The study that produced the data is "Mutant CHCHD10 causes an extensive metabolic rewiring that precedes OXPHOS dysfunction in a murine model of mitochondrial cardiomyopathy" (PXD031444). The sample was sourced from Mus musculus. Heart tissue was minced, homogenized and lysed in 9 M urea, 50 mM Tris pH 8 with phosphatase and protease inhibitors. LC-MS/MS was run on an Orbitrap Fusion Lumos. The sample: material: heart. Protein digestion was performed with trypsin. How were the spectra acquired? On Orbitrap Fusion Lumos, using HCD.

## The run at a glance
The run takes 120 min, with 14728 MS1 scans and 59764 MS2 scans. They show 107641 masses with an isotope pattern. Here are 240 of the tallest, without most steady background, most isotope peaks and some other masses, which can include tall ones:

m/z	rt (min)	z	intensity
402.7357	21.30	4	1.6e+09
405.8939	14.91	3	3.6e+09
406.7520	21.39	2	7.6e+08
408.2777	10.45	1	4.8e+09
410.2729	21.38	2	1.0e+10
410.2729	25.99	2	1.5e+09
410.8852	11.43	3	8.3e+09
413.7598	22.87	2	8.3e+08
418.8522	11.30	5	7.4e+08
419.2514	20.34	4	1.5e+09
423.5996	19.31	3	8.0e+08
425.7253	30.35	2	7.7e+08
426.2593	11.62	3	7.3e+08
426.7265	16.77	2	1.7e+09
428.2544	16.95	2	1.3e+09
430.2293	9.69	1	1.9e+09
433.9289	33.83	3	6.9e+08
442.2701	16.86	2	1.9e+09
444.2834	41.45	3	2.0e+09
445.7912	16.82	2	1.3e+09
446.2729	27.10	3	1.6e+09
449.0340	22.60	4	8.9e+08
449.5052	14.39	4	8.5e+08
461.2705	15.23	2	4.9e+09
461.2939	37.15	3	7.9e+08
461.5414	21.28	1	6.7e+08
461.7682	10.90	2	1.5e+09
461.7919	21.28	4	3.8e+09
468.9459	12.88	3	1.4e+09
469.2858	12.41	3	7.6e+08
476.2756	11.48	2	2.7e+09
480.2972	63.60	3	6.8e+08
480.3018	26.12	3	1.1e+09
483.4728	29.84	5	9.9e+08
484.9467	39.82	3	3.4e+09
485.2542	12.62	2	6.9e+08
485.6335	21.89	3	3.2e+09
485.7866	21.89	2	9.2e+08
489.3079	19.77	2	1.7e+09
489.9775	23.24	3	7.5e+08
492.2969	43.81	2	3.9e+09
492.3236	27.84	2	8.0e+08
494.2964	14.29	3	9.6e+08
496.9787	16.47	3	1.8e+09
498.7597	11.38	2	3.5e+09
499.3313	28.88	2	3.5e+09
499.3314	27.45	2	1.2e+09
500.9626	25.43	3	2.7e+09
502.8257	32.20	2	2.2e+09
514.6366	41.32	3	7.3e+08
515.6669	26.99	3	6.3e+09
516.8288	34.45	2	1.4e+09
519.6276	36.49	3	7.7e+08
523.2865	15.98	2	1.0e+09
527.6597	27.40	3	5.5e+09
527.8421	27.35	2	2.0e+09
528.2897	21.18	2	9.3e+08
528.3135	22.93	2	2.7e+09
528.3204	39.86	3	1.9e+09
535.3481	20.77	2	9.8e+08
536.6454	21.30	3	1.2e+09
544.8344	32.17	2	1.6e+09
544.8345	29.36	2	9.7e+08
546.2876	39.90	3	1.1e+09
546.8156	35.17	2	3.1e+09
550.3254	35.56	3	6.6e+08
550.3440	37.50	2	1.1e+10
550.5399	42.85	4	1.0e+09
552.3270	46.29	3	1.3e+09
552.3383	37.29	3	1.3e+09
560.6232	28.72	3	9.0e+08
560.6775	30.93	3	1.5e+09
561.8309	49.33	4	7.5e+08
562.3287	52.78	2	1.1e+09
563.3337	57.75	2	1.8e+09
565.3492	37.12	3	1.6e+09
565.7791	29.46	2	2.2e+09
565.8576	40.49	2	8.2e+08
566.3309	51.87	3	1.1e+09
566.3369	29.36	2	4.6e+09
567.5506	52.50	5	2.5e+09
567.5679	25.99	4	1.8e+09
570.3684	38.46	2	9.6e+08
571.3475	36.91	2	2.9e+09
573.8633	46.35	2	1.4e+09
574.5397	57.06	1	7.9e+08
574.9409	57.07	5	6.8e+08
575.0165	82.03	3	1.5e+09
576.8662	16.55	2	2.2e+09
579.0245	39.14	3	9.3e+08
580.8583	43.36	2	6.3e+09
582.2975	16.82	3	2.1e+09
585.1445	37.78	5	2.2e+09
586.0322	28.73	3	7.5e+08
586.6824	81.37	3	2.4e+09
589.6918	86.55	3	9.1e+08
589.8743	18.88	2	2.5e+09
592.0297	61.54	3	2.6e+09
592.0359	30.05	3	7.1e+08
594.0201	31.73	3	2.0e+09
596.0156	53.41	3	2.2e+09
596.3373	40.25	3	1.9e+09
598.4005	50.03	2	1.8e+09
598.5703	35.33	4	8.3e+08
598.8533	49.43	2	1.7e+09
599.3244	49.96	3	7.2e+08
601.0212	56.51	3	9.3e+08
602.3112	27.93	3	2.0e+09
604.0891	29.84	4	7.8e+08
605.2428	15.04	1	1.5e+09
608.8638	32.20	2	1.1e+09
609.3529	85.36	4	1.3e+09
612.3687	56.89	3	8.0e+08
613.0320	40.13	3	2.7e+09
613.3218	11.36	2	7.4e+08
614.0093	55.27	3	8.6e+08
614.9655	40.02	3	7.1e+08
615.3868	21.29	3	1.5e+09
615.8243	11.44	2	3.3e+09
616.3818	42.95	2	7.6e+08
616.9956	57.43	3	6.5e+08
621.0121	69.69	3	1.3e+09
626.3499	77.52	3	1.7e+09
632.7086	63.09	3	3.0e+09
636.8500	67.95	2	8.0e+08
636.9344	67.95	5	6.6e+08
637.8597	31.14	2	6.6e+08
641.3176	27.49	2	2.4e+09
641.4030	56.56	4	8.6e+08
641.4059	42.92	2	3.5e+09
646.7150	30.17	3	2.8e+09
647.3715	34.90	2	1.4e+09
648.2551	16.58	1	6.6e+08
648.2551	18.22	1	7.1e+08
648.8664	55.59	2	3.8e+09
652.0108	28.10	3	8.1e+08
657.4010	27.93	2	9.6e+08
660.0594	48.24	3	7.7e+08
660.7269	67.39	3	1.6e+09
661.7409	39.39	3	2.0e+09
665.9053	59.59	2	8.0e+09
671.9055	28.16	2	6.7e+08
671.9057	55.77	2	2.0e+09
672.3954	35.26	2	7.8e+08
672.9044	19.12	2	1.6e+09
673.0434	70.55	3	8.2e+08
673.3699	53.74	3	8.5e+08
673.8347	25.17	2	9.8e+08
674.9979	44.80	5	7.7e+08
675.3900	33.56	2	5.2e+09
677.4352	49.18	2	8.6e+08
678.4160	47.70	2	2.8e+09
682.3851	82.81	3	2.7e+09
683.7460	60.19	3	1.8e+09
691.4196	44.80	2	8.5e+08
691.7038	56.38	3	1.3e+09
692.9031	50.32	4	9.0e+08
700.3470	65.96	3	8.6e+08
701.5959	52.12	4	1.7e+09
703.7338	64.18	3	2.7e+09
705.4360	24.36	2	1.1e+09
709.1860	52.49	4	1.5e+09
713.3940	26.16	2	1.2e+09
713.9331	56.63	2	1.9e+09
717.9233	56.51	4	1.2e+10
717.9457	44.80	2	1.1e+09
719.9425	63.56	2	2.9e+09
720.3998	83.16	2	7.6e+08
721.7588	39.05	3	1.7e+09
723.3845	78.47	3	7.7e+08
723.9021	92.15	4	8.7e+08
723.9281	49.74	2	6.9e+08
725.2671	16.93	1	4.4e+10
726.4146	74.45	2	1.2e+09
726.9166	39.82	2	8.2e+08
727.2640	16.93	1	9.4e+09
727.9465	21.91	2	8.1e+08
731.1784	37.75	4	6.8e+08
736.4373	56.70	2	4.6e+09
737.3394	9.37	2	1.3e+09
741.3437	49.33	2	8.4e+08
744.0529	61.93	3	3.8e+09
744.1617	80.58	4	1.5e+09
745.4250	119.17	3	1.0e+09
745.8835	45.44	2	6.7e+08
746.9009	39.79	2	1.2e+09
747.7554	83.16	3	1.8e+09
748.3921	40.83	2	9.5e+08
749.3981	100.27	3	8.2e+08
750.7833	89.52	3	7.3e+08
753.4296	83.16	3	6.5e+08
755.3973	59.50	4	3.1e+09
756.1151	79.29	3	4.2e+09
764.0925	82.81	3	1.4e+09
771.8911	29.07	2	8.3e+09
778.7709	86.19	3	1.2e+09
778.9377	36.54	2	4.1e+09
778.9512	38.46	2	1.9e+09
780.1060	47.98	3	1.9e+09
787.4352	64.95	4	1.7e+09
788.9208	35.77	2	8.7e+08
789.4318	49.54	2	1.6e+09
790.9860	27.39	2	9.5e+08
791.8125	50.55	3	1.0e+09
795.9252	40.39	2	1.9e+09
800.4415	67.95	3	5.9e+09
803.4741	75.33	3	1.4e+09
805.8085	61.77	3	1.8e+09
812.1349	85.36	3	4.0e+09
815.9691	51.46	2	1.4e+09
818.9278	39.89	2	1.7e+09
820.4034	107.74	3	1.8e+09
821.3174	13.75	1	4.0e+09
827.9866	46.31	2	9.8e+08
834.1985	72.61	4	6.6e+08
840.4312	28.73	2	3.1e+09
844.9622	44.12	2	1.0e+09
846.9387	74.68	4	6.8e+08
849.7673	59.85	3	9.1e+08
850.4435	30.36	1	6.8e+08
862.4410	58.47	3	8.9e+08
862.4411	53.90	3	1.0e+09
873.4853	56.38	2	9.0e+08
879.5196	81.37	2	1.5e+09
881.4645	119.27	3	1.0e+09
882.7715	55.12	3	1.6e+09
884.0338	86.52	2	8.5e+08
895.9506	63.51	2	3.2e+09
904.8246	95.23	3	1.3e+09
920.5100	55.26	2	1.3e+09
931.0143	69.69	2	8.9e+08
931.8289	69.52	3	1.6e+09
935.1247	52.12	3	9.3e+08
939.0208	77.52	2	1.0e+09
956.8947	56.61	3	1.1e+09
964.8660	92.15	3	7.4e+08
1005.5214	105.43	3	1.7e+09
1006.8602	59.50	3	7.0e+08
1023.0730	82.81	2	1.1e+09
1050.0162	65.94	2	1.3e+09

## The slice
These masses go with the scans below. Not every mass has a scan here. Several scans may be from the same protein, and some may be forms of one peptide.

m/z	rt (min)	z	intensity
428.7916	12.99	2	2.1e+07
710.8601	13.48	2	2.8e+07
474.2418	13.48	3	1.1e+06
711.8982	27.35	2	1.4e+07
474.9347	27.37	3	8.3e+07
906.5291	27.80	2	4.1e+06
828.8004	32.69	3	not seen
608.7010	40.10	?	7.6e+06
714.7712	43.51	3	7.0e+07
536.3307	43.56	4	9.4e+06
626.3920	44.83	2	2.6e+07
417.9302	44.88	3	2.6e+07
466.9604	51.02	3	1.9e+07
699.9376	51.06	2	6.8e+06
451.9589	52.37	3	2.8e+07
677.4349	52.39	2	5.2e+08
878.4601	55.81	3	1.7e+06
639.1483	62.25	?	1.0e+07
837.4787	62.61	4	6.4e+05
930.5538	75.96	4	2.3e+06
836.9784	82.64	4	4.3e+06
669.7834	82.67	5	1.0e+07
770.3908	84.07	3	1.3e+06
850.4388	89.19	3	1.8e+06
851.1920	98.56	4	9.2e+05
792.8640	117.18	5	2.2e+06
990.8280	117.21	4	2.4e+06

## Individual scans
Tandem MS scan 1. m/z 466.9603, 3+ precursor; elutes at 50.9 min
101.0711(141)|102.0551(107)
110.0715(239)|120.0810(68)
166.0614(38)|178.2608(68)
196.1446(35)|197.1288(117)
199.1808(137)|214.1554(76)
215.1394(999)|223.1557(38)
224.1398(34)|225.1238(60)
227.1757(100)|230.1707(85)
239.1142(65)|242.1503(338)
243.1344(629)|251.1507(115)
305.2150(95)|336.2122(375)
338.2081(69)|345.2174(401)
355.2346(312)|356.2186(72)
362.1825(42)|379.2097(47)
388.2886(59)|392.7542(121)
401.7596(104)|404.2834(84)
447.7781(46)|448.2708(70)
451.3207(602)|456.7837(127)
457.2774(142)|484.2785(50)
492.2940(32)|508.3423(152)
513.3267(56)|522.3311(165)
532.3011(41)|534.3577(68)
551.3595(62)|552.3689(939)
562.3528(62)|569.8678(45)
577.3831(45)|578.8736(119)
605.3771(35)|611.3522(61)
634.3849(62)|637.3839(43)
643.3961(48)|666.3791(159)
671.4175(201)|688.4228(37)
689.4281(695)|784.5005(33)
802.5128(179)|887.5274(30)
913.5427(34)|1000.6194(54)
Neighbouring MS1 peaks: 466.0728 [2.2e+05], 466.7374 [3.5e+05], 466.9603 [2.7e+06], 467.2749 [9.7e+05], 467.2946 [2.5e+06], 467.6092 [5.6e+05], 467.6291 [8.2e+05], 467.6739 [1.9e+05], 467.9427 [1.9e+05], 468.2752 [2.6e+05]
Rank 1: LEILQIHTK(+304.21) (secure)
Peak labels: 215.1394 [a2] | 552.3689 [y2] | 689.4281 [y3] | 243.1344 [b2] | 451.3207 [y1] | 345.2174 [y3++] | 336.2122 [y3-H2O++] | 242.1503 [int. LQ] | 355.2346 [int. ILQ] | 110.0715 [imm H] | 671.4175 [y3-H2O] | 802.5128 [y4] | 522.3311 [y6++] | 457.2774 [y5-NH3++] | 101.0711 [imm Q] | 199.1808 [int. IL-CO] | 456.7837 [y5-H2O++] | 392.7542 [y4-H2O++] | 578.8736 [y7++] | 251.1507 [int. IH] | 102.0551 [imm E] | 401.7596 [y4++] | 227.1757 [int. IL] | 305.2150 [cleaved tag] | 214.1554 [int. LQ-CO] | 356.2186 [b3] | 338.2081 [b3-H2O] | 534.3577 [y2-H2O] | 239.1142 [int. HT] | 634.3849 [y8-H2O++] | 225.1238 [b2-H2O] | 513.3267 [y6-H2O++] | 484.2785 [int. EILQ] | 643.3961 [y8++] | 379.2097 [int. QIH] | 569.8678 [y7-H2O++] | 223.1557 [int. IH-CO] | 913.5427 [y5-NH3] | 784.5005 [y4-H2O] | 492.2940 [int. LQIH]

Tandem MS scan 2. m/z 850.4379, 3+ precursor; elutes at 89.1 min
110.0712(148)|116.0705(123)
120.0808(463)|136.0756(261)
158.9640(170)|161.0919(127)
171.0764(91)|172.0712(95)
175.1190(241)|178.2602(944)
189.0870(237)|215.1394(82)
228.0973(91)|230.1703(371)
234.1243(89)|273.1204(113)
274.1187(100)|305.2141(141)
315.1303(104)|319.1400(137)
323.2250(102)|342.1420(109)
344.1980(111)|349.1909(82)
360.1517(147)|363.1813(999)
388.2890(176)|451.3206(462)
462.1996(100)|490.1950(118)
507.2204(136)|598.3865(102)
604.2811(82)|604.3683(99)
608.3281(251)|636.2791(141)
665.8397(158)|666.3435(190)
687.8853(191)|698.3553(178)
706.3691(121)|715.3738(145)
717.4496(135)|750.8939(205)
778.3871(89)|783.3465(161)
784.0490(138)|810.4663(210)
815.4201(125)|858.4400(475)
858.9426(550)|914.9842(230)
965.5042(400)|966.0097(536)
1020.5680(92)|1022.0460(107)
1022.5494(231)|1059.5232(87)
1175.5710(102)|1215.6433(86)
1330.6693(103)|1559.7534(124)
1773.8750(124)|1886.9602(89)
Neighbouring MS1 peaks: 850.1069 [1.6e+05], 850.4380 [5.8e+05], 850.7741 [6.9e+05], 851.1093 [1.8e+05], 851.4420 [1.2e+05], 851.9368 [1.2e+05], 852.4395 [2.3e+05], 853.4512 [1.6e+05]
Rank 1: STGNFLTLSQAVDK(+304.21)FSADGMR (secure)
Peak labels: 363.1813 [y3] | 858.9426 [y13++ 13C] | 966.0097 [y15++ 13C] | 858.4400 [y13++] | 120.0808 [imm F] | 965.5042 [y15++] | 608.3281 [y8++] | 175.1190 [y1] | 189.0870 [b2] | 1022.5494 [y16++ 13C] | 914.9842 [y14++] | 750.8939 [y11++] | 666.3435 [y9++ 13C] | 783.3465 [y7] | 665.8397 [y9++] | 360.1517 [b4] | 715.3738 [y10++] | 305.2141 [cleaved tag] | 636.2791 [y6] | 319.1400 [int. GNF] | 507.2204 [b5] | 161.0919 [a2] | 706.3691 [y10-H2O++] | 490.1950 [b5-NH3] | 273.1204 [int. TGN] | 342.1420 [b4-H2O] | 1022.0460 [y16++] | 1330.6693 [y9] | 172.0712 [int. GN] | 171.0764 [b2-H2O] | 228.0973 [b3-H2O] | 1215.6433 [y8] | 215.1394 [int. LT]

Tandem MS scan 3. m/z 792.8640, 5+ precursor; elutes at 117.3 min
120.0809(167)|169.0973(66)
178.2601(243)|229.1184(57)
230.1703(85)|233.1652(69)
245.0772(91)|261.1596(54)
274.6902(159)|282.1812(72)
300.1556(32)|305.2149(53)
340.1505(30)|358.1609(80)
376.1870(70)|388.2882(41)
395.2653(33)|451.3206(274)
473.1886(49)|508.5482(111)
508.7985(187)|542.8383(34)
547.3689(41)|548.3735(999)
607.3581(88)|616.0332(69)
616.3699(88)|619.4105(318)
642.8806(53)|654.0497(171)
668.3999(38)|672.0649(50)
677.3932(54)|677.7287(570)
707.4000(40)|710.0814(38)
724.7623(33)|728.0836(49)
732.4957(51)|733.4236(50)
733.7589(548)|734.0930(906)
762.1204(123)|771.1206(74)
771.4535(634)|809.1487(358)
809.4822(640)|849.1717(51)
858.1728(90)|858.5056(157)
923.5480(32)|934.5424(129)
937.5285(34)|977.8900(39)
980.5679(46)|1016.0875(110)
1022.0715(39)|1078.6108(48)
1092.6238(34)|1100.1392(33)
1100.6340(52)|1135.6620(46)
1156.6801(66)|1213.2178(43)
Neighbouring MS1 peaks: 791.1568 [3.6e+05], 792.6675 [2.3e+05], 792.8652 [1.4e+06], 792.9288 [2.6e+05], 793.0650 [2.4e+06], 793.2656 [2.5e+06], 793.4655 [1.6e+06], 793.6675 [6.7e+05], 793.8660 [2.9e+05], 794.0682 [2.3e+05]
Rank 1: (+304.21)-K(+304.21)AFEEAEK(+304.21)NAPAIIFIDELDAIAPK(+304.21) (secure)
Peak labels: 548.3735 [y2] | 734.0930 [b12+++ 13C] | 809.4822 [b14+++ 13C] | 771.4535 [b13+++] | 677.7287 [b10+++] | 733.7589 [b12+++] | 809.1487 [b14+++] | 619.4105 [y3] | 451.3206 [y1] | 654.0497 [b9+++] | 120.0809 [imm F] | 274.6902 [y2++] | 858.5056 [b15+++ 13C] | 1016.0875 [b10++] | 245.0772 [int. DE] | 858.1728 [b15+++] | 616.3699 [b8+++ 13C] | 607.3581 [b5++] | 358.1609 [int. IDE] | 282.1812 [int. PAI] | 376.1870 [int. FID] | 233.1652 [int. IF-CO] | 616.0332 [b8+++] | 169.0973 [int. AP] | 1156.6801 [b13++] | 229.1184 [int. ID] | 261.1596 [int. IF] | 642.8806 [b6++] | 305.2149 [cleaved tag] | 1100.6340 [b12++ 13C] | 732.4957 [y4] | 473.1886 [int. DELD] | 980.5679 [b9++] | 1213.2178 [b14++] | 707.4000 [b7++] | 710.0814 [b11+++] | 542.8383 [b4++] | 1100.1392 [b12++] | 395.2653 [int. PAII] | 300.1556 [int. LDA] | 923.5480 [b8++] | 340.1505 [int. IDE-H2O]

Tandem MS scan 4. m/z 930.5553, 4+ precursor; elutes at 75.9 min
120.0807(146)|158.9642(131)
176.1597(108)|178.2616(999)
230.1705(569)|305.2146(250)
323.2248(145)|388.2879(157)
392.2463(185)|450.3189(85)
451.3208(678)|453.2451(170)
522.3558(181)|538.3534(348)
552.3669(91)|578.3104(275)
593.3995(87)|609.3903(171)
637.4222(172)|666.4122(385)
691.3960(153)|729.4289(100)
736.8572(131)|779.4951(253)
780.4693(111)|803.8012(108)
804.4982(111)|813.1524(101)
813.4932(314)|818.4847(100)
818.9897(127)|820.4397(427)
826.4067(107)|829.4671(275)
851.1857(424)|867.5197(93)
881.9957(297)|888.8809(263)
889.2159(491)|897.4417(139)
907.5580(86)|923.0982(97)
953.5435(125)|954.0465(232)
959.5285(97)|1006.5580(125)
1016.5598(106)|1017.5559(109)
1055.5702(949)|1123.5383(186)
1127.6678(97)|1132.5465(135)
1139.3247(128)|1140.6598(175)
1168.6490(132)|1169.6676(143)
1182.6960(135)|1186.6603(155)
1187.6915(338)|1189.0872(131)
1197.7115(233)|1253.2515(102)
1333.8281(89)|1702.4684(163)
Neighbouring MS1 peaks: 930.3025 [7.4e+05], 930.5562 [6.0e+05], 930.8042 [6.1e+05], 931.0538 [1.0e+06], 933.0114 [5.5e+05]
Rank 1: (+304.21)-SGEIEPVSVK(+304.21)VGDK(+304.21)VLLPEYGGTK(+304.21) selected as M+1 (secure)
Peak labels: 1055.5702 [y7] | 451.3208 [y1] | 820.4397 [b5] | 666.4122 [y4] | 813.4932 [b15+++ 13C] | 829.4671 [y5] | 578.3104 [b3] | 305.2146 [cleaved tag] | 954.0465 [b13++ 13C] | 392.2463 [b1] | 609.3903 [y3] | 691.3960 [b4] | 1168.6490 [y8] | 953.5435 [b13++] | 1017.5559 [b7 13C] | 1016.5598 [b7] | 813.1524 [b15+++] | 867.5197 [b11++] | 552.3669 [y2]

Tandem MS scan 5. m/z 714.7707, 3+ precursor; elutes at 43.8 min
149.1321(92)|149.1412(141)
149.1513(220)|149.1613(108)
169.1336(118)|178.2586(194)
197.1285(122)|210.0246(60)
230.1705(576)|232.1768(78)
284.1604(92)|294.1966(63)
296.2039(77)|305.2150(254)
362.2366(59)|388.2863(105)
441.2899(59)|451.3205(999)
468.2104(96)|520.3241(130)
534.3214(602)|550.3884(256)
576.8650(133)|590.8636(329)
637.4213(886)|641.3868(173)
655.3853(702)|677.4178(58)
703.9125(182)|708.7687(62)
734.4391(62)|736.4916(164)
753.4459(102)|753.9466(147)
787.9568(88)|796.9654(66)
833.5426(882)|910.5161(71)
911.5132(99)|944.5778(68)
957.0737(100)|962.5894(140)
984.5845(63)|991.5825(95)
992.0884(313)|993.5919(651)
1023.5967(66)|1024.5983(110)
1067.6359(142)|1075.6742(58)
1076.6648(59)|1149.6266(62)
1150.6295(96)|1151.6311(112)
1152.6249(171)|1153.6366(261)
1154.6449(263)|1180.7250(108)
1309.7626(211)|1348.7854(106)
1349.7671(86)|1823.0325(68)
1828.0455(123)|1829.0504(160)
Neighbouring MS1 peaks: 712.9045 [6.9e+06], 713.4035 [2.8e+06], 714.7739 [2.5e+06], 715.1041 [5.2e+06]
Rank 1: (+304.21)-GK(+304.21)SGEIEPVSVK(+304.21) (secure)
Peak labels: 451.3205 [y1] | 637.4213 [y3] | 833.5426 [y5] | 655.3853 [b7++] | 534.3214 [b5++] | 590.8636 [b6++] | 550.3884 [y2] | 305.2150 [cleaved tag] | 1309.7626 [b7] | 703.9125 [b8++] | 736.4916 [y4] | 753.9466 [b9++ 13C] | 1067.6359 [b5] | 962.5894 [y6] | 197.1285 [int. PV] | 169.1336 [int. PV-CO] | 1180.7250 [b6] | 753.4459 [b9++] | 284.1604 [int. PVS] | 787.9568 [b10-H2O++] | 944.5778 [y6-H2O] | 796.9654 [b10++] | 708.7687 [p-H2O+++] | 441.2899 [b3++] | 362.2366 [b1] | 1075.6742 [y7]

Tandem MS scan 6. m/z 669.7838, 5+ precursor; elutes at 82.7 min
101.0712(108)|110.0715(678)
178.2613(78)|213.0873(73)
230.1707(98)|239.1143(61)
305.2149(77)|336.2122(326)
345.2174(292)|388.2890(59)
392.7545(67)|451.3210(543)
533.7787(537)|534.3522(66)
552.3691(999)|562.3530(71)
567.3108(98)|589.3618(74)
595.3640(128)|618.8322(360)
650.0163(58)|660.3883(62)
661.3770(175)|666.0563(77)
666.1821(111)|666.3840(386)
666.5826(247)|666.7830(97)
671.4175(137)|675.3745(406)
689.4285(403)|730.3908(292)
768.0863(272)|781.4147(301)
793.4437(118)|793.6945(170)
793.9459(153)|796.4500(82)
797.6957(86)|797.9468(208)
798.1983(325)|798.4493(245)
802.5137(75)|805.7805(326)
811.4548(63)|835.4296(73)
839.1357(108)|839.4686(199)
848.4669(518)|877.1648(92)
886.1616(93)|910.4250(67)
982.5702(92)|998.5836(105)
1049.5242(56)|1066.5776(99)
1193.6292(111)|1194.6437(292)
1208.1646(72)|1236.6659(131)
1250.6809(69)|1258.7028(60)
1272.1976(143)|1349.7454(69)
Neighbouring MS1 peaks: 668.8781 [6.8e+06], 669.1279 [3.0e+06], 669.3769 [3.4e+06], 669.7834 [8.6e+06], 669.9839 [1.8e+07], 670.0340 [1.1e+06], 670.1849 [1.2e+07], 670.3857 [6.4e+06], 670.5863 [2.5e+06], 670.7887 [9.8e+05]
Compared with scan 1, the neutral mass is about 1946.02 Da heavier. The peaks in common include that scan's y1, y2, y3, y3++ and y4.
Rank 1: (+304.21)-FDREVDIGIPDATGRLEILQIHTK(+304.21) (secure)
Peak labels: 552.3691 [y2] | 110.0715 [imm H] | 451.3210 [y1] | 533.7787 [b6++] | 848.4669 [b20+++] | 675.3745 [b9++] | 689.4285 [y3] | 666.3840 [p-NH3^5] | 618.8322 [b8++] | 805.7805 [b19+++] | 336.2122 [y3-H2O++] | 781.4147 [b11++] | 730.3908 [b17+++] | 345.2174 [y3++] | 768.0863 [b18+++] | 666.5826 [p-NH3^5 13C] | 1272.1976 [b20++] | 671.4175 [y3-H2O] | 1236.6659 [b8] | 595.3640 [y13+++] | 666.1821 [p-H2O^5] | 101.0712 [imm Q] | 998.5836 [y15++] | 567.3108 [b2] | 666.7830 [p-NH3^5 13C2] | 886.1616 [b21+++] | 305.2149 [cleaved tag] | 666.0563 [y15+++] | 802.5137 [y4] | 835.4296 [b4-NH3] | 213.0873 [int. PD] | 1208.1646 [b19++] | 1349.7454 [b9] | 392.7545 [y4-H2O++] | 239.1143 [int. HT] | 1049.5242 [b6-NH3]

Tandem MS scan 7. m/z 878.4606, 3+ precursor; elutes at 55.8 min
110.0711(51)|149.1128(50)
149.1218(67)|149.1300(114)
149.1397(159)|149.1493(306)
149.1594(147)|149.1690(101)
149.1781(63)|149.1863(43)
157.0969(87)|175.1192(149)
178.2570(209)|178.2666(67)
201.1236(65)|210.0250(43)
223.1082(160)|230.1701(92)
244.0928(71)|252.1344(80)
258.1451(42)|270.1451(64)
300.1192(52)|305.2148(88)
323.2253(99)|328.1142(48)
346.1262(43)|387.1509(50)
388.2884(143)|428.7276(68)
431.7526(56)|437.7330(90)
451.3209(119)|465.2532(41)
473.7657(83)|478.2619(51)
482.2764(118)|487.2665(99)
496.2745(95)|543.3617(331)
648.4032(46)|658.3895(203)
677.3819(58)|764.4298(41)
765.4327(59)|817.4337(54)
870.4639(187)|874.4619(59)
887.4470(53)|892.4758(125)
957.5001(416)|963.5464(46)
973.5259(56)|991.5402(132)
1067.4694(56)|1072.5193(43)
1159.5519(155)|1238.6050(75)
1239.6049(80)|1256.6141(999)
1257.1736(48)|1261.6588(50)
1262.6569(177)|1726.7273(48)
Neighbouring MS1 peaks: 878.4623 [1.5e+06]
Rank 1: EDK(+304.21)GTGVVTSVPSDSPDDLAALR (secure)
Peak labels: 1256.6141 [y12] | 957.5001 [y9] | 543.3617 [y5] | 658.3895 [y6] | 870.4639 [y8] | 1159.5519 [y11] | 175.1192 [y1] | 991.5402 [b7] | 892.4758 [b6] | 487.2665 [b7-H2O++] | 496.2745 [b7++] | 437.7330 [b6-H2O++] | 305.2148 [cleaved tag] | 157.0969 [int. GV] | 1239.6049 [y12-H2O 13C] | 1238.6050 [y12-H2O] | 201.1236 [int. VT] | 874.4619 [b6-H2O] | 677.3819 [b3] | 973.5259 [b7-H2O] | 817.4337 [b5-H2O] | 300.1192 [int. PSD] | 1261.6588 [b10-NH3] | 387.1509 [int. PSDS] | 328.1142 [int. PDD] | 648.4032 [int. K(+304.21)GTG] | 963.5464 [a7] | 1072.5193 [y10] | 258.1451 [int. TGV]

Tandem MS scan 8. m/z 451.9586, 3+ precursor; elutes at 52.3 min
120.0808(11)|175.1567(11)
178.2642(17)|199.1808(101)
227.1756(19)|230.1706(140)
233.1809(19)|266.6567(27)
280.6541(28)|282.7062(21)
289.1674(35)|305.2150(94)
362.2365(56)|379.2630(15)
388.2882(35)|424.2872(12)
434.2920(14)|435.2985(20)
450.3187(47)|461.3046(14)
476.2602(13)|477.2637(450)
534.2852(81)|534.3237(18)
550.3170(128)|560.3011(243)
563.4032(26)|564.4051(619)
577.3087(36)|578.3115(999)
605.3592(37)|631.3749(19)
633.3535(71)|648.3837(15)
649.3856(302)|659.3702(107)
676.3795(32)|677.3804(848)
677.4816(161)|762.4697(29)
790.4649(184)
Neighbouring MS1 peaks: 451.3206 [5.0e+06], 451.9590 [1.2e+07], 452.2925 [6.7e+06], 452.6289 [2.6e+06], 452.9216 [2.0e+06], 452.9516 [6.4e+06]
Rank 1: (+304.21)-GDTVLLK(+304.21) (probable)
Peak labels: 578.3115 [b3] | 677.3804 [b4] | 564.4051 [y2] | 477.2637 [b2] | 649.3856 [a4] | 560.3011 [b3-H2O] | 790.4649 [b5] | 550.3170 [a3] | 659.3702 [b4-H2O] | 199.1808 [int. LL-CO] | 305.2150 [cleaved tag] | 362.2365 [b1] | 762.4697 [a5] | 282.7062 [y2++] | 227.1756 [int. LL] | 434.2920 [y1-NH3]

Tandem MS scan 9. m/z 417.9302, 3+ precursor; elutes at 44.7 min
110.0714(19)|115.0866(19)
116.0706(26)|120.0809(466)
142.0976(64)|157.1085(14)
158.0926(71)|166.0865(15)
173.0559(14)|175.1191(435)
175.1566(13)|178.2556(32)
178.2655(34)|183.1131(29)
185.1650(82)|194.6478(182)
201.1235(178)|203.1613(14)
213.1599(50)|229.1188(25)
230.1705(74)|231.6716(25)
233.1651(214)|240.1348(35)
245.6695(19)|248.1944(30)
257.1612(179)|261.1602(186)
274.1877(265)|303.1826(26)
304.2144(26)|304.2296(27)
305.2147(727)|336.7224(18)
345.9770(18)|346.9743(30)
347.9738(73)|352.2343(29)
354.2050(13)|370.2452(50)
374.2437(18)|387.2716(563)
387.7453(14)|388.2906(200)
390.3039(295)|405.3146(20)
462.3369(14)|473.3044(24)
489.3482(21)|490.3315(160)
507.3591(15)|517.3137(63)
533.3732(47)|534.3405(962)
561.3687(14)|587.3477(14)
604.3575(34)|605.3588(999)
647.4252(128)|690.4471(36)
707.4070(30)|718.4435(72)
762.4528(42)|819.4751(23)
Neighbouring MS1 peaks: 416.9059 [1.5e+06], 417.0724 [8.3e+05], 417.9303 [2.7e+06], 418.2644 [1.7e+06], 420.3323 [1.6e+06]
Rank 1: K(+304.21)GDIFLVR (uncertain); alternatively (+304.21)-KGDIFLVR (uncertain)
Too few site-determining ions to place the modification firmly.
Peak labels, assuming the first: 605.3588 [b3] | 534.3405 [y4] | 305.2147 [cleaved tag] | 387.2716 [y3] | 120.0809 [imm F] | 175.1191 [y1] | 274.1877 [y2] | 233.1651 [int. IF-CO] | 261.1602 [int. IF] | 257.1612 [y2-NH3] | 201.1235 [int. DI-CO] | 490.3315 [b2] | 647.4252 [y5] | 185.1650 [int. LV-CO] | 718.4435 [b4] | 158.0926 [y1-NH3] | 517.3137 [y4-NH3] | 213.1599 [int. LV] | 370.2452 [y3-NH3] | 762.4528 [y6] | 690.4471 [a4] | 303.1826 [b3++] | 229.1188 [int. DI] | 473.3044 [b2-NH3] | 819.4751 [y7] | 405.3146 [a1] | 245.6695 [b2++] | 374.2437 [int. IFL] | 462.3369 [a2] | 173.0559 [int. GD] | 157.1085 [y1-H2O] | 587.3477 [b3-H2O]

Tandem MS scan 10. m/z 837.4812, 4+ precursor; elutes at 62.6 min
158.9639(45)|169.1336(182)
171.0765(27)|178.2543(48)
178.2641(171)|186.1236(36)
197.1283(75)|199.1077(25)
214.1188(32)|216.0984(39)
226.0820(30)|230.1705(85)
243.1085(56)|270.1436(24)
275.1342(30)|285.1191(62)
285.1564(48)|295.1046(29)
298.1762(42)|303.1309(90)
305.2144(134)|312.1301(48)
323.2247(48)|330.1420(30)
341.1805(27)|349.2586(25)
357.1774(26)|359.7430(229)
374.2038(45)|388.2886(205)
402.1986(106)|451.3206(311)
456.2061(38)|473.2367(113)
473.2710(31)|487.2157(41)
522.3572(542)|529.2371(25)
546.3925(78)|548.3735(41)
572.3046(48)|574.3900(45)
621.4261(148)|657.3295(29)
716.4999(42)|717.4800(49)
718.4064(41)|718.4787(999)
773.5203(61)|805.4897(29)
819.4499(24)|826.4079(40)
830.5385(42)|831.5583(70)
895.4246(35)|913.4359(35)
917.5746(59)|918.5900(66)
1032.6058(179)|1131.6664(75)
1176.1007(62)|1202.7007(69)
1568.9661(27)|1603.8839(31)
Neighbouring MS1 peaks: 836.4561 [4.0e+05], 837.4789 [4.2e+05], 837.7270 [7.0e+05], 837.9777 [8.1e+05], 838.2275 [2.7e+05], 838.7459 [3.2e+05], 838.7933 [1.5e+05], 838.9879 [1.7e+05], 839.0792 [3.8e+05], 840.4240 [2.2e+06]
Rank 1: STNVAVDSGGGLLK(+304.21)PTVASQNQSLPVAK(+304.21) (probable)
Peak labels: 718.4787 [y4] | 522.3572 [y2] | 451.3206 [y1] | 359.7430 [y4++] | 169.1336 [int. PV-CO] | 621.4261 [y3] | 305.2144 [cleaved tag] | 473.2367 [b5] | 402.1986 [b4] | 303.1309 [b3] | 546.3925 [int. LK(+304.21)] | 197.1283 [int. PV] | 831.5583 [y5] | 918.5900 [y6] | 285.1191 [b3-H2O] | 243.1085 [int. QN] | 572.3046 [b6] | 285.1564 [int. NVA] | 312.1301 [int. SQN-H2O] | 374.2038 [a4] | 298.1762 [int. PTV] | 716.4999 [int. GLLK(+304.21)] | 216.0984 [int. TN] | 456.2061 [b5-NH3] | 186.1236 [int. NV-CO] | 214.1188 [int. NV] | 330.1420 [int. SQN] | 275.1342 [a3] | 171.0765 [b2-H2O] | 199.1077 [int. PT]

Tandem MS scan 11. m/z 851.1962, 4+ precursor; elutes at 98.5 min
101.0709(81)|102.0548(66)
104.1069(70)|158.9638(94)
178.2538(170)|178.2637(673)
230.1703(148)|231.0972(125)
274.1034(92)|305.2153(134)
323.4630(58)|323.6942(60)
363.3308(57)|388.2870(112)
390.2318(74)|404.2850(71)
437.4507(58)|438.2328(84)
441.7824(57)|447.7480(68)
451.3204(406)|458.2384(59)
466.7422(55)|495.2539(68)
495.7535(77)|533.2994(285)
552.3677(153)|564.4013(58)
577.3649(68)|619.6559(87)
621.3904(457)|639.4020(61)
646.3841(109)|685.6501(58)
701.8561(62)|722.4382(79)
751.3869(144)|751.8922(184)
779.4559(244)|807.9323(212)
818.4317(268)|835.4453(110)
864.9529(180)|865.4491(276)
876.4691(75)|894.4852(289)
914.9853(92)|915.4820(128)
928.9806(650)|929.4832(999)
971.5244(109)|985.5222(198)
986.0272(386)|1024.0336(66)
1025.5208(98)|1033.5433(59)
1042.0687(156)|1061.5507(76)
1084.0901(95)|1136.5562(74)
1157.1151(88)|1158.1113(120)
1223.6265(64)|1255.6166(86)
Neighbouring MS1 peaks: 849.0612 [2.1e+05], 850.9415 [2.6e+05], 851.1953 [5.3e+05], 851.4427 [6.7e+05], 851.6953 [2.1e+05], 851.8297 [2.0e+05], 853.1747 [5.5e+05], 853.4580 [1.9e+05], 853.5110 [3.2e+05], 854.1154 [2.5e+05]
Rank 1: (+304.21)-GGNIGDGGGAADRVINQILTEM(+15.99)DGMSTK(+304.21) (uncertain); alternatively (+304.21)-GGNIGDGGGAADRVINQILTEMDGM(+15.99)STK(+304.21) (outside chance)
Too few site-determining ions to place the modification firmly.
Peak labels, assuming the first: 929.4832 [b17++ 13C] | 928.9806 [b17++] | 621.3904 [y3-H2O] | 451.3204 [y1] | 986.0272 [b18++ 13C] | 533.2994 [b3] | 865.4491 [b16++ 13C] | 818.4317 [b6] | 807.9323 [b15++] | 985.5222 [b18++] | 751.8922 [b14++ 13C] | 864.9529 [b16++] | 1042.0687 [b19++] | 552.3677 [y2] | 751.3869 [b14++] | 305.2153 [cleaved tag] | 646.3841 [b4] | 1025.5208 [y7-CH4SO] | 1157.1151 [b21++] | 1255.6166 [y9-CH4SO] | 101.0709 [imm Q] | 102.0548 [imm E] | 701.8561 [b13++] | 639.4020 [y3] | 1033.5433 [b19-NH3++]

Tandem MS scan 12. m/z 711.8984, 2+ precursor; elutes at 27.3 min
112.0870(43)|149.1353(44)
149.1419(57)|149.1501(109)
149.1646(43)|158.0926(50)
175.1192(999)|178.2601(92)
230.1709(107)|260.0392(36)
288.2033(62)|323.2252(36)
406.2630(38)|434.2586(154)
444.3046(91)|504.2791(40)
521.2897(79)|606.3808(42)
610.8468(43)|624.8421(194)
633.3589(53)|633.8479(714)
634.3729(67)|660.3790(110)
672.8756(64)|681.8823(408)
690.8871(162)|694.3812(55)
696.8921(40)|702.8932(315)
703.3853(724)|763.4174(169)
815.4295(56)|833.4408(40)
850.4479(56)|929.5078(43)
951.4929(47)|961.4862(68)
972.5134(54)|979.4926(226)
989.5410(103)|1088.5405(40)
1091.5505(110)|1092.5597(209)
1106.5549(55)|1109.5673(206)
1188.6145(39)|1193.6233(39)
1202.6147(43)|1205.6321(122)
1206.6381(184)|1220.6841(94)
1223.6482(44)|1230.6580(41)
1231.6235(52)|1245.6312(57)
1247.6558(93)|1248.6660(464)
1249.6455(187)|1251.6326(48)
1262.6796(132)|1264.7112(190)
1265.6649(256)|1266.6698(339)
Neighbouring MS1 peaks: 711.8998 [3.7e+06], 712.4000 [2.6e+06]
Rank 1: (+304.21)-ESIESEIRR (secure)
Peak labels: 175.1192 [y1] | 703.3853 [p-NH3++] | 1248.6660 [b8] | 702.8932 [p-H2O++] | 979.4926 [b6] | 624.8421 [b8++] | 763.4174 [b4] | 434.2586 [b1] | 660.3790 [y5] | 989.5410 [y8] | 1220.6841 [a8] | 444.3046 [y3] | 521.2897 [b2] | 961.4862 [b6-H2O] | 634.3729 [b3] | 850.4479 [b5] | 972.5134 [y8-NH3] | 158.0926 [y1-NH3] | 951.4929 [a6] | 112.0870 [imm R-NH3] | 606.3808 [a3] | 1230.6580 [b8-H2O] | 406.2630 [a1]

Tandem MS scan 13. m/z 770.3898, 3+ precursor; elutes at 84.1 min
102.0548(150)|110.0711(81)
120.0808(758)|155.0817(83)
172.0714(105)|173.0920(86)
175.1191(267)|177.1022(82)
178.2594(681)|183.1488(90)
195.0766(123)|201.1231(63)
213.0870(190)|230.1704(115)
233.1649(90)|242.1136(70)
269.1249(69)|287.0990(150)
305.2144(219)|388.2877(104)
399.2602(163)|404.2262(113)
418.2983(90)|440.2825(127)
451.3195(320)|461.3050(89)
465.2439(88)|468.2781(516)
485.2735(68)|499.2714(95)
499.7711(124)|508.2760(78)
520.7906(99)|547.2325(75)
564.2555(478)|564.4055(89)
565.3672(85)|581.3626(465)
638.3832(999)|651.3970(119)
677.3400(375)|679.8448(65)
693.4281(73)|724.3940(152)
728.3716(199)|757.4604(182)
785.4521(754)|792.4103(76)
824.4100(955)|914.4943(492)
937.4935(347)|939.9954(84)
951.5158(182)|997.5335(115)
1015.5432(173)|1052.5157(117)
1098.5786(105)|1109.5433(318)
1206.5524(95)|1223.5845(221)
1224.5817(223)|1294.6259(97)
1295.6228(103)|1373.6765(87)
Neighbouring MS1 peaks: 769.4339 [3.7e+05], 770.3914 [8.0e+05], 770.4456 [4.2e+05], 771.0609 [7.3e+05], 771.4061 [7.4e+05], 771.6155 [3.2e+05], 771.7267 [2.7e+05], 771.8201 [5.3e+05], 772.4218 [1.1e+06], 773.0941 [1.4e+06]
Rank 1: (+304.21)-YIGFETANGDIFIC(+57.02)TQR (secure)
Peak labels: 638.3832 [b3] | 824.4100 [y6] | 120.0808 [imm F] | 785.4521 [b4] | 468.2781 [b1] | 914.4943 [b5] | 564.2555 [y4] | 581.3626 [b2] | 677.3400 [y5] | 937.4935 [y7] | 1109.5433 [y9] | 175.1191 [y1] | 1224.5817 [y10 13C] | 1223.5845 [y10] | 305.2144 [cleaved tag] | 757.4604 [a4] | 1015.5432 [b6] | 102.0548 [imm E] | 287.0990 [int. NGD] | 440.2825 [a1] | 1052.5157 [y8] | 997.5335 [b6-H2O] | 404.2262 [y3] | 172.0714 [int. NG] | 1295.6228 [y11 13C] | 1294.6259 [y11] | 1206.5524 [y10-NH3] | 173.0920 [int. TA] | 155.0817 [int. TA-H2O] | 547.2325 [y4-NH3]

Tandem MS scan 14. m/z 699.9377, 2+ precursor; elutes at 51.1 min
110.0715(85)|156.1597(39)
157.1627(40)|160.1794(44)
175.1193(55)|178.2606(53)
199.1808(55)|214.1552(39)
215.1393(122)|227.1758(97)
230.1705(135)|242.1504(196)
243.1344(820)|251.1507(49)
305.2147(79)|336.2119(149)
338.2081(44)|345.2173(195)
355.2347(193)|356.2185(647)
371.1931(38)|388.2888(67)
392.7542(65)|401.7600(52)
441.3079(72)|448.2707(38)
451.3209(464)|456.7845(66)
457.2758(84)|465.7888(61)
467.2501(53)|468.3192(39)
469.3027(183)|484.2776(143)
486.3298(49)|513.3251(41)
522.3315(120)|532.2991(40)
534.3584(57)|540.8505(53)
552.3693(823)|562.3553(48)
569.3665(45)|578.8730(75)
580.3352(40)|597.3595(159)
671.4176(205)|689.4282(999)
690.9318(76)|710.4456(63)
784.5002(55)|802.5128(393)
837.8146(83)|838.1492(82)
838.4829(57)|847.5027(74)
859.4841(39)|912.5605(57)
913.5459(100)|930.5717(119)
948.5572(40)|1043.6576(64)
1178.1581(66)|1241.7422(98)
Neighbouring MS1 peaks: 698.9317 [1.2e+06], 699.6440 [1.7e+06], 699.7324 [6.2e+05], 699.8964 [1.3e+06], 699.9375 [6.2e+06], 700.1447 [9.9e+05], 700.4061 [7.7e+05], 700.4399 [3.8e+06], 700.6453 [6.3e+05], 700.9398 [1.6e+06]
The same neutral mass as scan 1, in a different charge state and at about the same time. Shared peaks include that scan's b3, y1, y2, y3, y4, y4++, y6++ and y7++.
Rank 1: LEILQIHTK(+304.21) (secure)
Peak labels: 689.4282 [y3] | 552.3693 [y2] | 243.1344 [b2] | 356.2185 [b3] | 451.3209 [y1] | 802.5128 [y4] | 671.4176 [y3-H2O] | 242.1504 [int. LQ] | 355.2347 [int. ILQ] | 469.3027 [b4] | 597.3595 [b5] | 484.2776 [int. EILQ] | 215.1393 [a2] | 522.3315 [y6++] | 930.5717 [y5] | 913.5459 [y5-NH3] | 227.1758 [int. IL] | 110.0715 [imm H] | 457.2758 [y5-NH3++] | 305.2147 [cleaved tag] | 690.9318 [p-H2O++] | 578.8730 [y7++] | 847.5027 [b7] | 441.3079 [a4] | 456.7845 [y5-H2O++] | 392.7542 [y4-H2O++] | 1043.6576 [y6] | 710.4456 [b6] | 465.7888 [y5++] | 534.3584 [y2-H2O] | 912.5605 [y5-H2O] | 784.5002 [y4-H2O] | 199.1808 [int. IL-CO] | 401.7600 [y4++] | 251.1507 [int. IH] | 569.3665 [a5] | 338.2081 [b3-H2O] | 513.3251 [y6-H2O++] | 948.5572 [b8] | 580.3352 [b5-NH3] | 468.3192 [int. ILQI] | 214.1552 [int. LQ-CO]

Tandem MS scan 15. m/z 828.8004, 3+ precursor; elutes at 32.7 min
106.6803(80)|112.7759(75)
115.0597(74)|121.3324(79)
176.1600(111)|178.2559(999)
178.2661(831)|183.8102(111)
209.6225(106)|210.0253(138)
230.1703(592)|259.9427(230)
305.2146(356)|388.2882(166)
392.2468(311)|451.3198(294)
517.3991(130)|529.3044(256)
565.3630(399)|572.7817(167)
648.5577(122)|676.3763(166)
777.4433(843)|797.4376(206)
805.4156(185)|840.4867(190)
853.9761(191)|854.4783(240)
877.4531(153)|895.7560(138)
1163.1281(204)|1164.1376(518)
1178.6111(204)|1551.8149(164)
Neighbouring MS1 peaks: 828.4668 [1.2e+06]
Rank 1: (+304.21)-SHFEANNGK(+304.21)LPDNK(+304.21) selected as M+1 (secure)
Peak labels: 777.4433 [y4] | 565.3630 [y2] | 305.2146 [cleaved tag] | 392.2468 [b1] | 451.3198 [y1] | 529.3044 [b2] | 854.4783 [b10++ 13C] | 797.4376 [b9++] | 853.9761 [b10++] | 805.4156 [b4] | 676.3763 [b3]

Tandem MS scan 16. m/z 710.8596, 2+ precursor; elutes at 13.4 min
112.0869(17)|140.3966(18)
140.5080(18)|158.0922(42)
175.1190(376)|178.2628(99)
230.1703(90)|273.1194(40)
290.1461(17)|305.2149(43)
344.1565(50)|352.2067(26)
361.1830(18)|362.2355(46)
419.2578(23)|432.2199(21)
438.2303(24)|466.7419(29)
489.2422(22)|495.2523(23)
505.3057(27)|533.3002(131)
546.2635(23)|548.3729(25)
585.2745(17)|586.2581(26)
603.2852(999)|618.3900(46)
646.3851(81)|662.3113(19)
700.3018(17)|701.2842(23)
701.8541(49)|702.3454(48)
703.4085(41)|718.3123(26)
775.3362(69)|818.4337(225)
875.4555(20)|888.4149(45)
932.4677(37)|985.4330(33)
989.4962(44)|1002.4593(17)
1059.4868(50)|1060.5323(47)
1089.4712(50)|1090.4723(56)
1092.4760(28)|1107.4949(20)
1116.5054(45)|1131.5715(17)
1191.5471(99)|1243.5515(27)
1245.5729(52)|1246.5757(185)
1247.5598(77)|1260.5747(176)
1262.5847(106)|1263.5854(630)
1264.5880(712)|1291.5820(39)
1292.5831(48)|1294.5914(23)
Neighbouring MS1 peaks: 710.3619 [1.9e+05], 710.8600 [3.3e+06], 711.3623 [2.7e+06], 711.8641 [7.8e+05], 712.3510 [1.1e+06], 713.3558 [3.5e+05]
Rank 1: (+304.21)-GGNIGDGGGAADR (secure)
Peak labels: 603.2852 [y7] | 175.1190 [y1] | 818.4337 [b6] | 533.3002 [b3] | 646.3851 [b4] | 775.3362 [y9] | 344.1565 [y3-NH3] | 1059.4868 [y12] | 701.8541 [p-H2O++] | 702.3454 [p-NH3++] | 1060.5323 [b10] | 362.2355 [b1] | 618.3900 [a4] | 888.4149 [y10] | 989.4962 [b9] | 305.2149 [cleaved tag] | 158.0922 [y1-NH3] | 703.4085 [b5] | 273.1194 [y2-NH3] | 932.4677 [b8] | 985.4330 [y11-NH3] | 505.3057 [a3] | 718.3123 [y8] | 586.2581 [y7-NH3] | 419.2578 [b2] | 701.2842 [y8-NH3] | 546.2635 [y6] | 489.2422 [y5] | 432.2199 [y4] | 875.4555 [b7] | 361.1830 [y3] | 290.1461 [y2] | 112.0869 [imm R-NH3] | 1131.5715 [b11] | 700.3018 [y8-H2O] | 585.2745 [y7-H2O] | 1002.4593 [y11]

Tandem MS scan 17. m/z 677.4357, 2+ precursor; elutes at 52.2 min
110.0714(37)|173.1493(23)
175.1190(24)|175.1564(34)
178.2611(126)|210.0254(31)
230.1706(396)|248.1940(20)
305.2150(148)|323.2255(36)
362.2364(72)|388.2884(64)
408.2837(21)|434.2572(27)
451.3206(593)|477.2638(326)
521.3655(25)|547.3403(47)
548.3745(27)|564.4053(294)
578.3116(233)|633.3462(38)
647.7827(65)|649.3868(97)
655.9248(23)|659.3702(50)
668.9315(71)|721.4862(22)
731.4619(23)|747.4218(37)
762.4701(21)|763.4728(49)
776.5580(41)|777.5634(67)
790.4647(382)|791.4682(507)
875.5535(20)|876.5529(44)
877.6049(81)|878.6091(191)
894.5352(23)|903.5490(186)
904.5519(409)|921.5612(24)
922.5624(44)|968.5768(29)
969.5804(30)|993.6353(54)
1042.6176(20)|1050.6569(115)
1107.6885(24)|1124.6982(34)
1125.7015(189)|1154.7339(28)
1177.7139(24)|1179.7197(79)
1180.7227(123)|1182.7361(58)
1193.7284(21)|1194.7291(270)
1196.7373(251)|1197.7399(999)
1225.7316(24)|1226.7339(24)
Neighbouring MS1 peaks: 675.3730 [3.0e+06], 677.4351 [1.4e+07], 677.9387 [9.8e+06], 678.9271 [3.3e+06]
Same neutral mass as scan 8, in a different charge state and at about the same time. Recurring here: scan 8's b1, b2, b3, b5 and y2.
Rank 1: (+304.21)-GDTVLLK(+304.21) (probable)
Peak labels: 451.3206 [y1] | 790.4647 [b5] | 477.2638 [b2] | 564.4053 [y2] | 578.3116 [b3] | 903.5490 [b6] | 305.2150 [cleaved tag] | 877.6049 [y5] | 362.2364 [b1] | 659.3702 [b4-H2O] | 776.5580 [y4] | 762.4701 [a5] | 875.5535 [a6]

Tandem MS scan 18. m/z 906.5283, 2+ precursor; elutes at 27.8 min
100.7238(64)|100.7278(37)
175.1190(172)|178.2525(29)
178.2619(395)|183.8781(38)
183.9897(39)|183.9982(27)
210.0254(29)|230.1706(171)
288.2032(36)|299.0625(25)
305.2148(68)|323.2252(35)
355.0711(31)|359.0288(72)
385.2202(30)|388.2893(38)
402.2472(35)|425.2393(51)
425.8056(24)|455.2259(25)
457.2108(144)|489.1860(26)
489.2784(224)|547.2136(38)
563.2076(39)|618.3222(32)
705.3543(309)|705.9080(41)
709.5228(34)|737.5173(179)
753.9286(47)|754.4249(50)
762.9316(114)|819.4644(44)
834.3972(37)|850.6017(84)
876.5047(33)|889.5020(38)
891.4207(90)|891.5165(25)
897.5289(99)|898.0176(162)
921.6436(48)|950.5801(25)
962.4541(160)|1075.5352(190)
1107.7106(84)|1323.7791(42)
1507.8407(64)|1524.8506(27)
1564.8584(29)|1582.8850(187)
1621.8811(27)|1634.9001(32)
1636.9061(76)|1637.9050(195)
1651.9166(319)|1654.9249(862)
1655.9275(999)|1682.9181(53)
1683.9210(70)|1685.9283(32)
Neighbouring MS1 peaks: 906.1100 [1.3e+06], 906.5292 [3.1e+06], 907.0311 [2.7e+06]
Rank 1: (+304.21)-K(+304.21)LAGESESNLR (secure)
Peak labels: 705.3543 [y6] | 489.2784 [y4] | 1075.5352 [y10] | 737.5173 [b1] | 175.1190 [y1] | 898.0176 [p-NH3++] | 962.4541 [y9] | 762.9316 [b9++] | 897.5289 [p-H2O++] | 891.4207 [y8] | 1107.7106 [b5] | 850.6017 [b2] | 305.2148 [cleaved tag] | 754.4249 [b9-H2O++ 13C] | 921.6436 [b3] | 753.9286 [b9-H2O++] | 819.4644 [b10++] | 1323.7791 [b7] | 705.9080 [b8++] | 834.3972 [y7] | 288.2032 [y2] | 402.2472 [y3] | 709.5228 [a1] | 618.3222 [y5] | 385.2202 [y3-NH3] | 1524.8506 [b9]

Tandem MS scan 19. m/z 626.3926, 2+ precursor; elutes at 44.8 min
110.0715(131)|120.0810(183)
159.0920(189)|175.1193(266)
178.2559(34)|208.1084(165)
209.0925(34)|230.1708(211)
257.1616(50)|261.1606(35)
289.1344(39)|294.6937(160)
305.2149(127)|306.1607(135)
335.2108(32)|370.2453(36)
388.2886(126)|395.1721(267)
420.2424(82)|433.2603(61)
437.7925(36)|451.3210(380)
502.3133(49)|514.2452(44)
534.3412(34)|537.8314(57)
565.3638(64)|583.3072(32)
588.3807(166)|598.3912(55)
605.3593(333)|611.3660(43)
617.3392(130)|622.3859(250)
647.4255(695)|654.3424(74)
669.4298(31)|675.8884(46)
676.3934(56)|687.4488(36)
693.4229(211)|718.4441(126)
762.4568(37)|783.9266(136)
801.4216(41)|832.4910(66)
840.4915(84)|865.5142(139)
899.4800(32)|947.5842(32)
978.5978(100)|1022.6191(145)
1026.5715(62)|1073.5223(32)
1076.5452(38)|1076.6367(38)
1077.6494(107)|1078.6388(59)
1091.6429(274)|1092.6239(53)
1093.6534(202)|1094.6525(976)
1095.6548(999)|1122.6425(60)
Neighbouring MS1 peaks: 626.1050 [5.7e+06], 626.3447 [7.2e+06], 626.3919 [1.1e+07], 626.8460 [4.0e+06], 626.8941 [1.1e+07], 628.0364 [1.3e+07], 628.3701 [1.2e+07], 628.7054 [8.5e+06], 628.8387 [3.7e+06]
Rank 1: K(+304.21)GDIFLVR (favoured); alternatively (+304.21)-KGDIFLVR (outside chance)
Too few site-determining ions to place the modification firmly.
Peak labels, assuming the first: 647.4255 [y5] | 605.3593 [b3] | 175.1193 [y1] | 120.0810 [imm F] | 865.5142 [b5] | 305.2149 [cleaved tag] | 718.4441 [b4] | 978.5978 [b6] | 433.2603 [b5++] | 257.1616 [y2-NH3] | 762.4568 [y6] | 370.2453 [y3-NH3] | 534.3412 [y4]

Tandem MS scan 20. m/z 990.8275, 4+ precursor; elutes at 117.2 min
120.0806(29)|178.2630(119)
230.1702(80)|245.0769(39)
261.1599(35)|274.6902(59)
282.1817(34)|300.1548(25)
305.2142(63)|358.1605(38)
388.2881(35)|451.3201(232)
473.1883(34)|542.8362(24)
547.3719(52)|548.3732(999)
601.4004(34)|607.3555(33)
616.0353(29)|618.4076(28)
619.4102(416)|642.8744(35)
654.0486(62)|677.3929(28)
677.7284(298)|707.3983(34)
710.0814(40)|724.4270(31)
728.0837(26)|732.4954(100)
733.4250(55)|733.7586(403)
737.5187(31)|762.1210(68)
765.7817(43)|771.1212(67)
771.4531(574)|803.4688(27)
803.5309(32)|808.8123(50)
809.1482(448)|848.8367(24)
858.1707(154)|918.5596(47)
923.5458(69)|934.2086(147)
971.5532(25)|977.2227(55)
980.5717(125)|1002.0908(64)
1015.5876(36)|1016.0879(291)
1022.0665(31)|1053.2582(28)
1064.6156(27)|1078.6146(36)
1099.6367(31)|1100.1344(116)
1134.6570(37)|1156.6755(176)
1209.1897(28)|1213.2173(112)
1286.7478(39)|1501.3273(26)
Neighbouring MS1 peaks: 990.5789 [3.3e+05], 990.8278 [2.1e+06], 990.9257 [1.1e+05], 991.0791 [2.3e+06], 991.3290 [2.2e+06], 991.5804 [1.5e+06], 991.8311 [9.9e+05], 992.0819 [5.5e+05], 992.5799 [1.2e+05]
The same neutral mass as scan 3, at another charge and at about the same time. Recurring here: that scan's b14++, b14+++, b15+++, y1, y2, y2++, y3 and y4.
Rank 1: (+304.21)-K(+304.21)AFEEAEK(+304.21)NAPAIIFIDELDAIAPK(+304.21) (secure)
Peak labels: 548.3732 [y2] | 771.4531 [b13+++] | 809.1482 [b14+++] | 619.4102 [y3] | 733.7586 [b12+++] | 677.7284 [b10+++] | 1016.0879 [b10++] | 451.3201 [y1] | 1156.6755 [b13++] | 858.1707 [b15+++] | 934.2086 [b17+++] | 980.5717 [b9++] | 1100.1344 [b12++] | 1213.2173 [b14++] | 732.4954 [y4] | 923.5458 [b8++] | 305.2142 [cleaved tag] | 654.0486 [b9+++] | 274.6902 [y2++] | 977.2227 [b18+++] | 918.5596 [y6] | 710.0814 [b11+++] | 1286.7478 [b15++] | 245.0769 [int. DE] | 358.1605 [int. IDE] | 642.8744 [b6++] | 261.1599 [int. IF] | 601.4004 [y3-H2O] | 282.1817 [int. PAI] | 473.1883 [int. DELD] | 707.3983 [b7++] | 607.3555 [b5++] | 803.5309 [y5] | 737.5187 [b1] | 616.0353 [b8+++] | 120.0806 [imm F] | 1053.2582 [b20+++] | 1064.6156 [b11++] | 300.1548 [int. LDA] | 542.8362 [b4++]

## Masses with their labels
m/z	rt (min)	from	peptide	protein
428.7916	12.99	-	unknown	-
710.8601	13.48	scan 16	(+304.21)-GGNIGDGGGAADR	Vcp
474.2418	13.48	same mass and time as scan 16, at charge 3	(+304.21)-GGNIGDGGGAADR	Vcp
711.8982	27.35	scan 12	(+304.21)-ESIESEIRR	Vcp
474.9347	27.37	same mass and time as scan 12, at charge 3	(+304.21)-ESIESEIRR	Vcp
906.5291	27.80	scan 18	(+304.21)-K(+304.21)LAGESESNLR	Vcp
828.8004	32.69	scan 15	(+304.21)-SHFEANNGK(+304.21)LPDNK(+304.21) selected as M+1	Lars1
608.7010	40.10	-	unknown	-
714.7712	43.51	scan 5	(+304.21)-GK(+304.21)SGEIEPVSVK(+304.21)	Hspe1
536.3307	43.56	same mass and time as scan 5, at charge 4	(+304.21)-GK(+304.21)SGEIEPVSVK(+304.21)	Hspe1
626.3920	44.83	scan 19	K(+304.21)GDIFLVR (site uncertain)	Vcp
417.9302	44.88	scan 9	K(+304.21)GDIFLVR (site uncertain)	Vcp
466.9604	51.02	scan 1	LEILQIHTK(+304.21)	Vcp
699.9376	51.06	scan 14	LEILQIHTK(+304.21)	Vcp
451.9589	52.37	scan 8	(+304.21)-GDTVLLK(+304.21)	Vcp (or a close relative)
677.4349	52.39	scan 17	(+304.21)-GDTVLLK(+304.21)	Vcp (or a close relative)
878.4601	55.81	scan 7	EDK(+304.21)GTGVVTSVPSDSPDDLAALR	Lars1
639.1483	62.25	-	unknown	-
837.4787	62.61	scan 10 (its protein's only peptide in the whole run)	STNVAVDSGGGLLK(+304.21)PTVASQNQSLPVAK(+304.21)	a variant or close relative of Picalm (rests on one peptide)
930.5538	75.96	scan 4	(+304.21)-SGEIEPVSVK(+304.21)VGDK(+304.21)VLLPEYGGTK(+304.21) selected as M+1	Hspe1
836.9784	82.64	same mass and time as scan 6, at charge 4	(+304.21)-FDREVDIGIPDATGRLEILQIHTK(+304.21)	Vcp
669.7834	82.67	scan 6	(+304.21)-FDREVDIGIPDATGRLEILQIHTK(+304.21)	Vcp
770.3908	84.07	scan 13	(+304.21)-YIGFETANGDIFIC(+57.02)TQR	Lars1
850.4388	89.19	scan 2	STGNFLTLSQAVDK(+304.21)FSADGMR	Lars1
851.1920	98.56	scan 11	(+304.21)-GGNIGDGGGAADRVINQILTEM(+15.99)DGMSTK(+304.21) (site uncertain)	Vcp
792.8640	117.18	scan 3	(+304.21)-K(+304.21)AFEEAEK(+304.21)NAPAIIFIDELDAIAPK(+304.21)	Vcp
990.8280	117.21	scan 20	(+304.21)-K(+304.21)AFEEAEK(+304.21)NAPAIIFIDELDAIAPK(+304.21)	Vcp

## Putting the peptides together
- Scans 1, 3, 6, 8, 9, 11, 12, 14, 16, 17, 18, 19 and 20: 9 peptides of Transitional endoplasmic reticulum ATPase (Vcp, Q01853). These scans cover residues 54-60, 148-155, 277-312, 363-386, 587-614 and 701-709 of its 806 residues. 1 of the peptides could also come from a close relative.
- Scans 2, 7, 13 and 15: 4 peptides of Leucine--tRNA ligase, cytoplasmic (Lars1, Q8BMJ2). These scans cover residues 315-331, 384-406, 722-742 and 959-972 of its 1178 residues.
- Scans 4 and 5: 2 peptides of 10 kDa heat shock protein, mitochondrial (Hspe1, Q64433). These scans cover residues 55-80 of its 102 residues.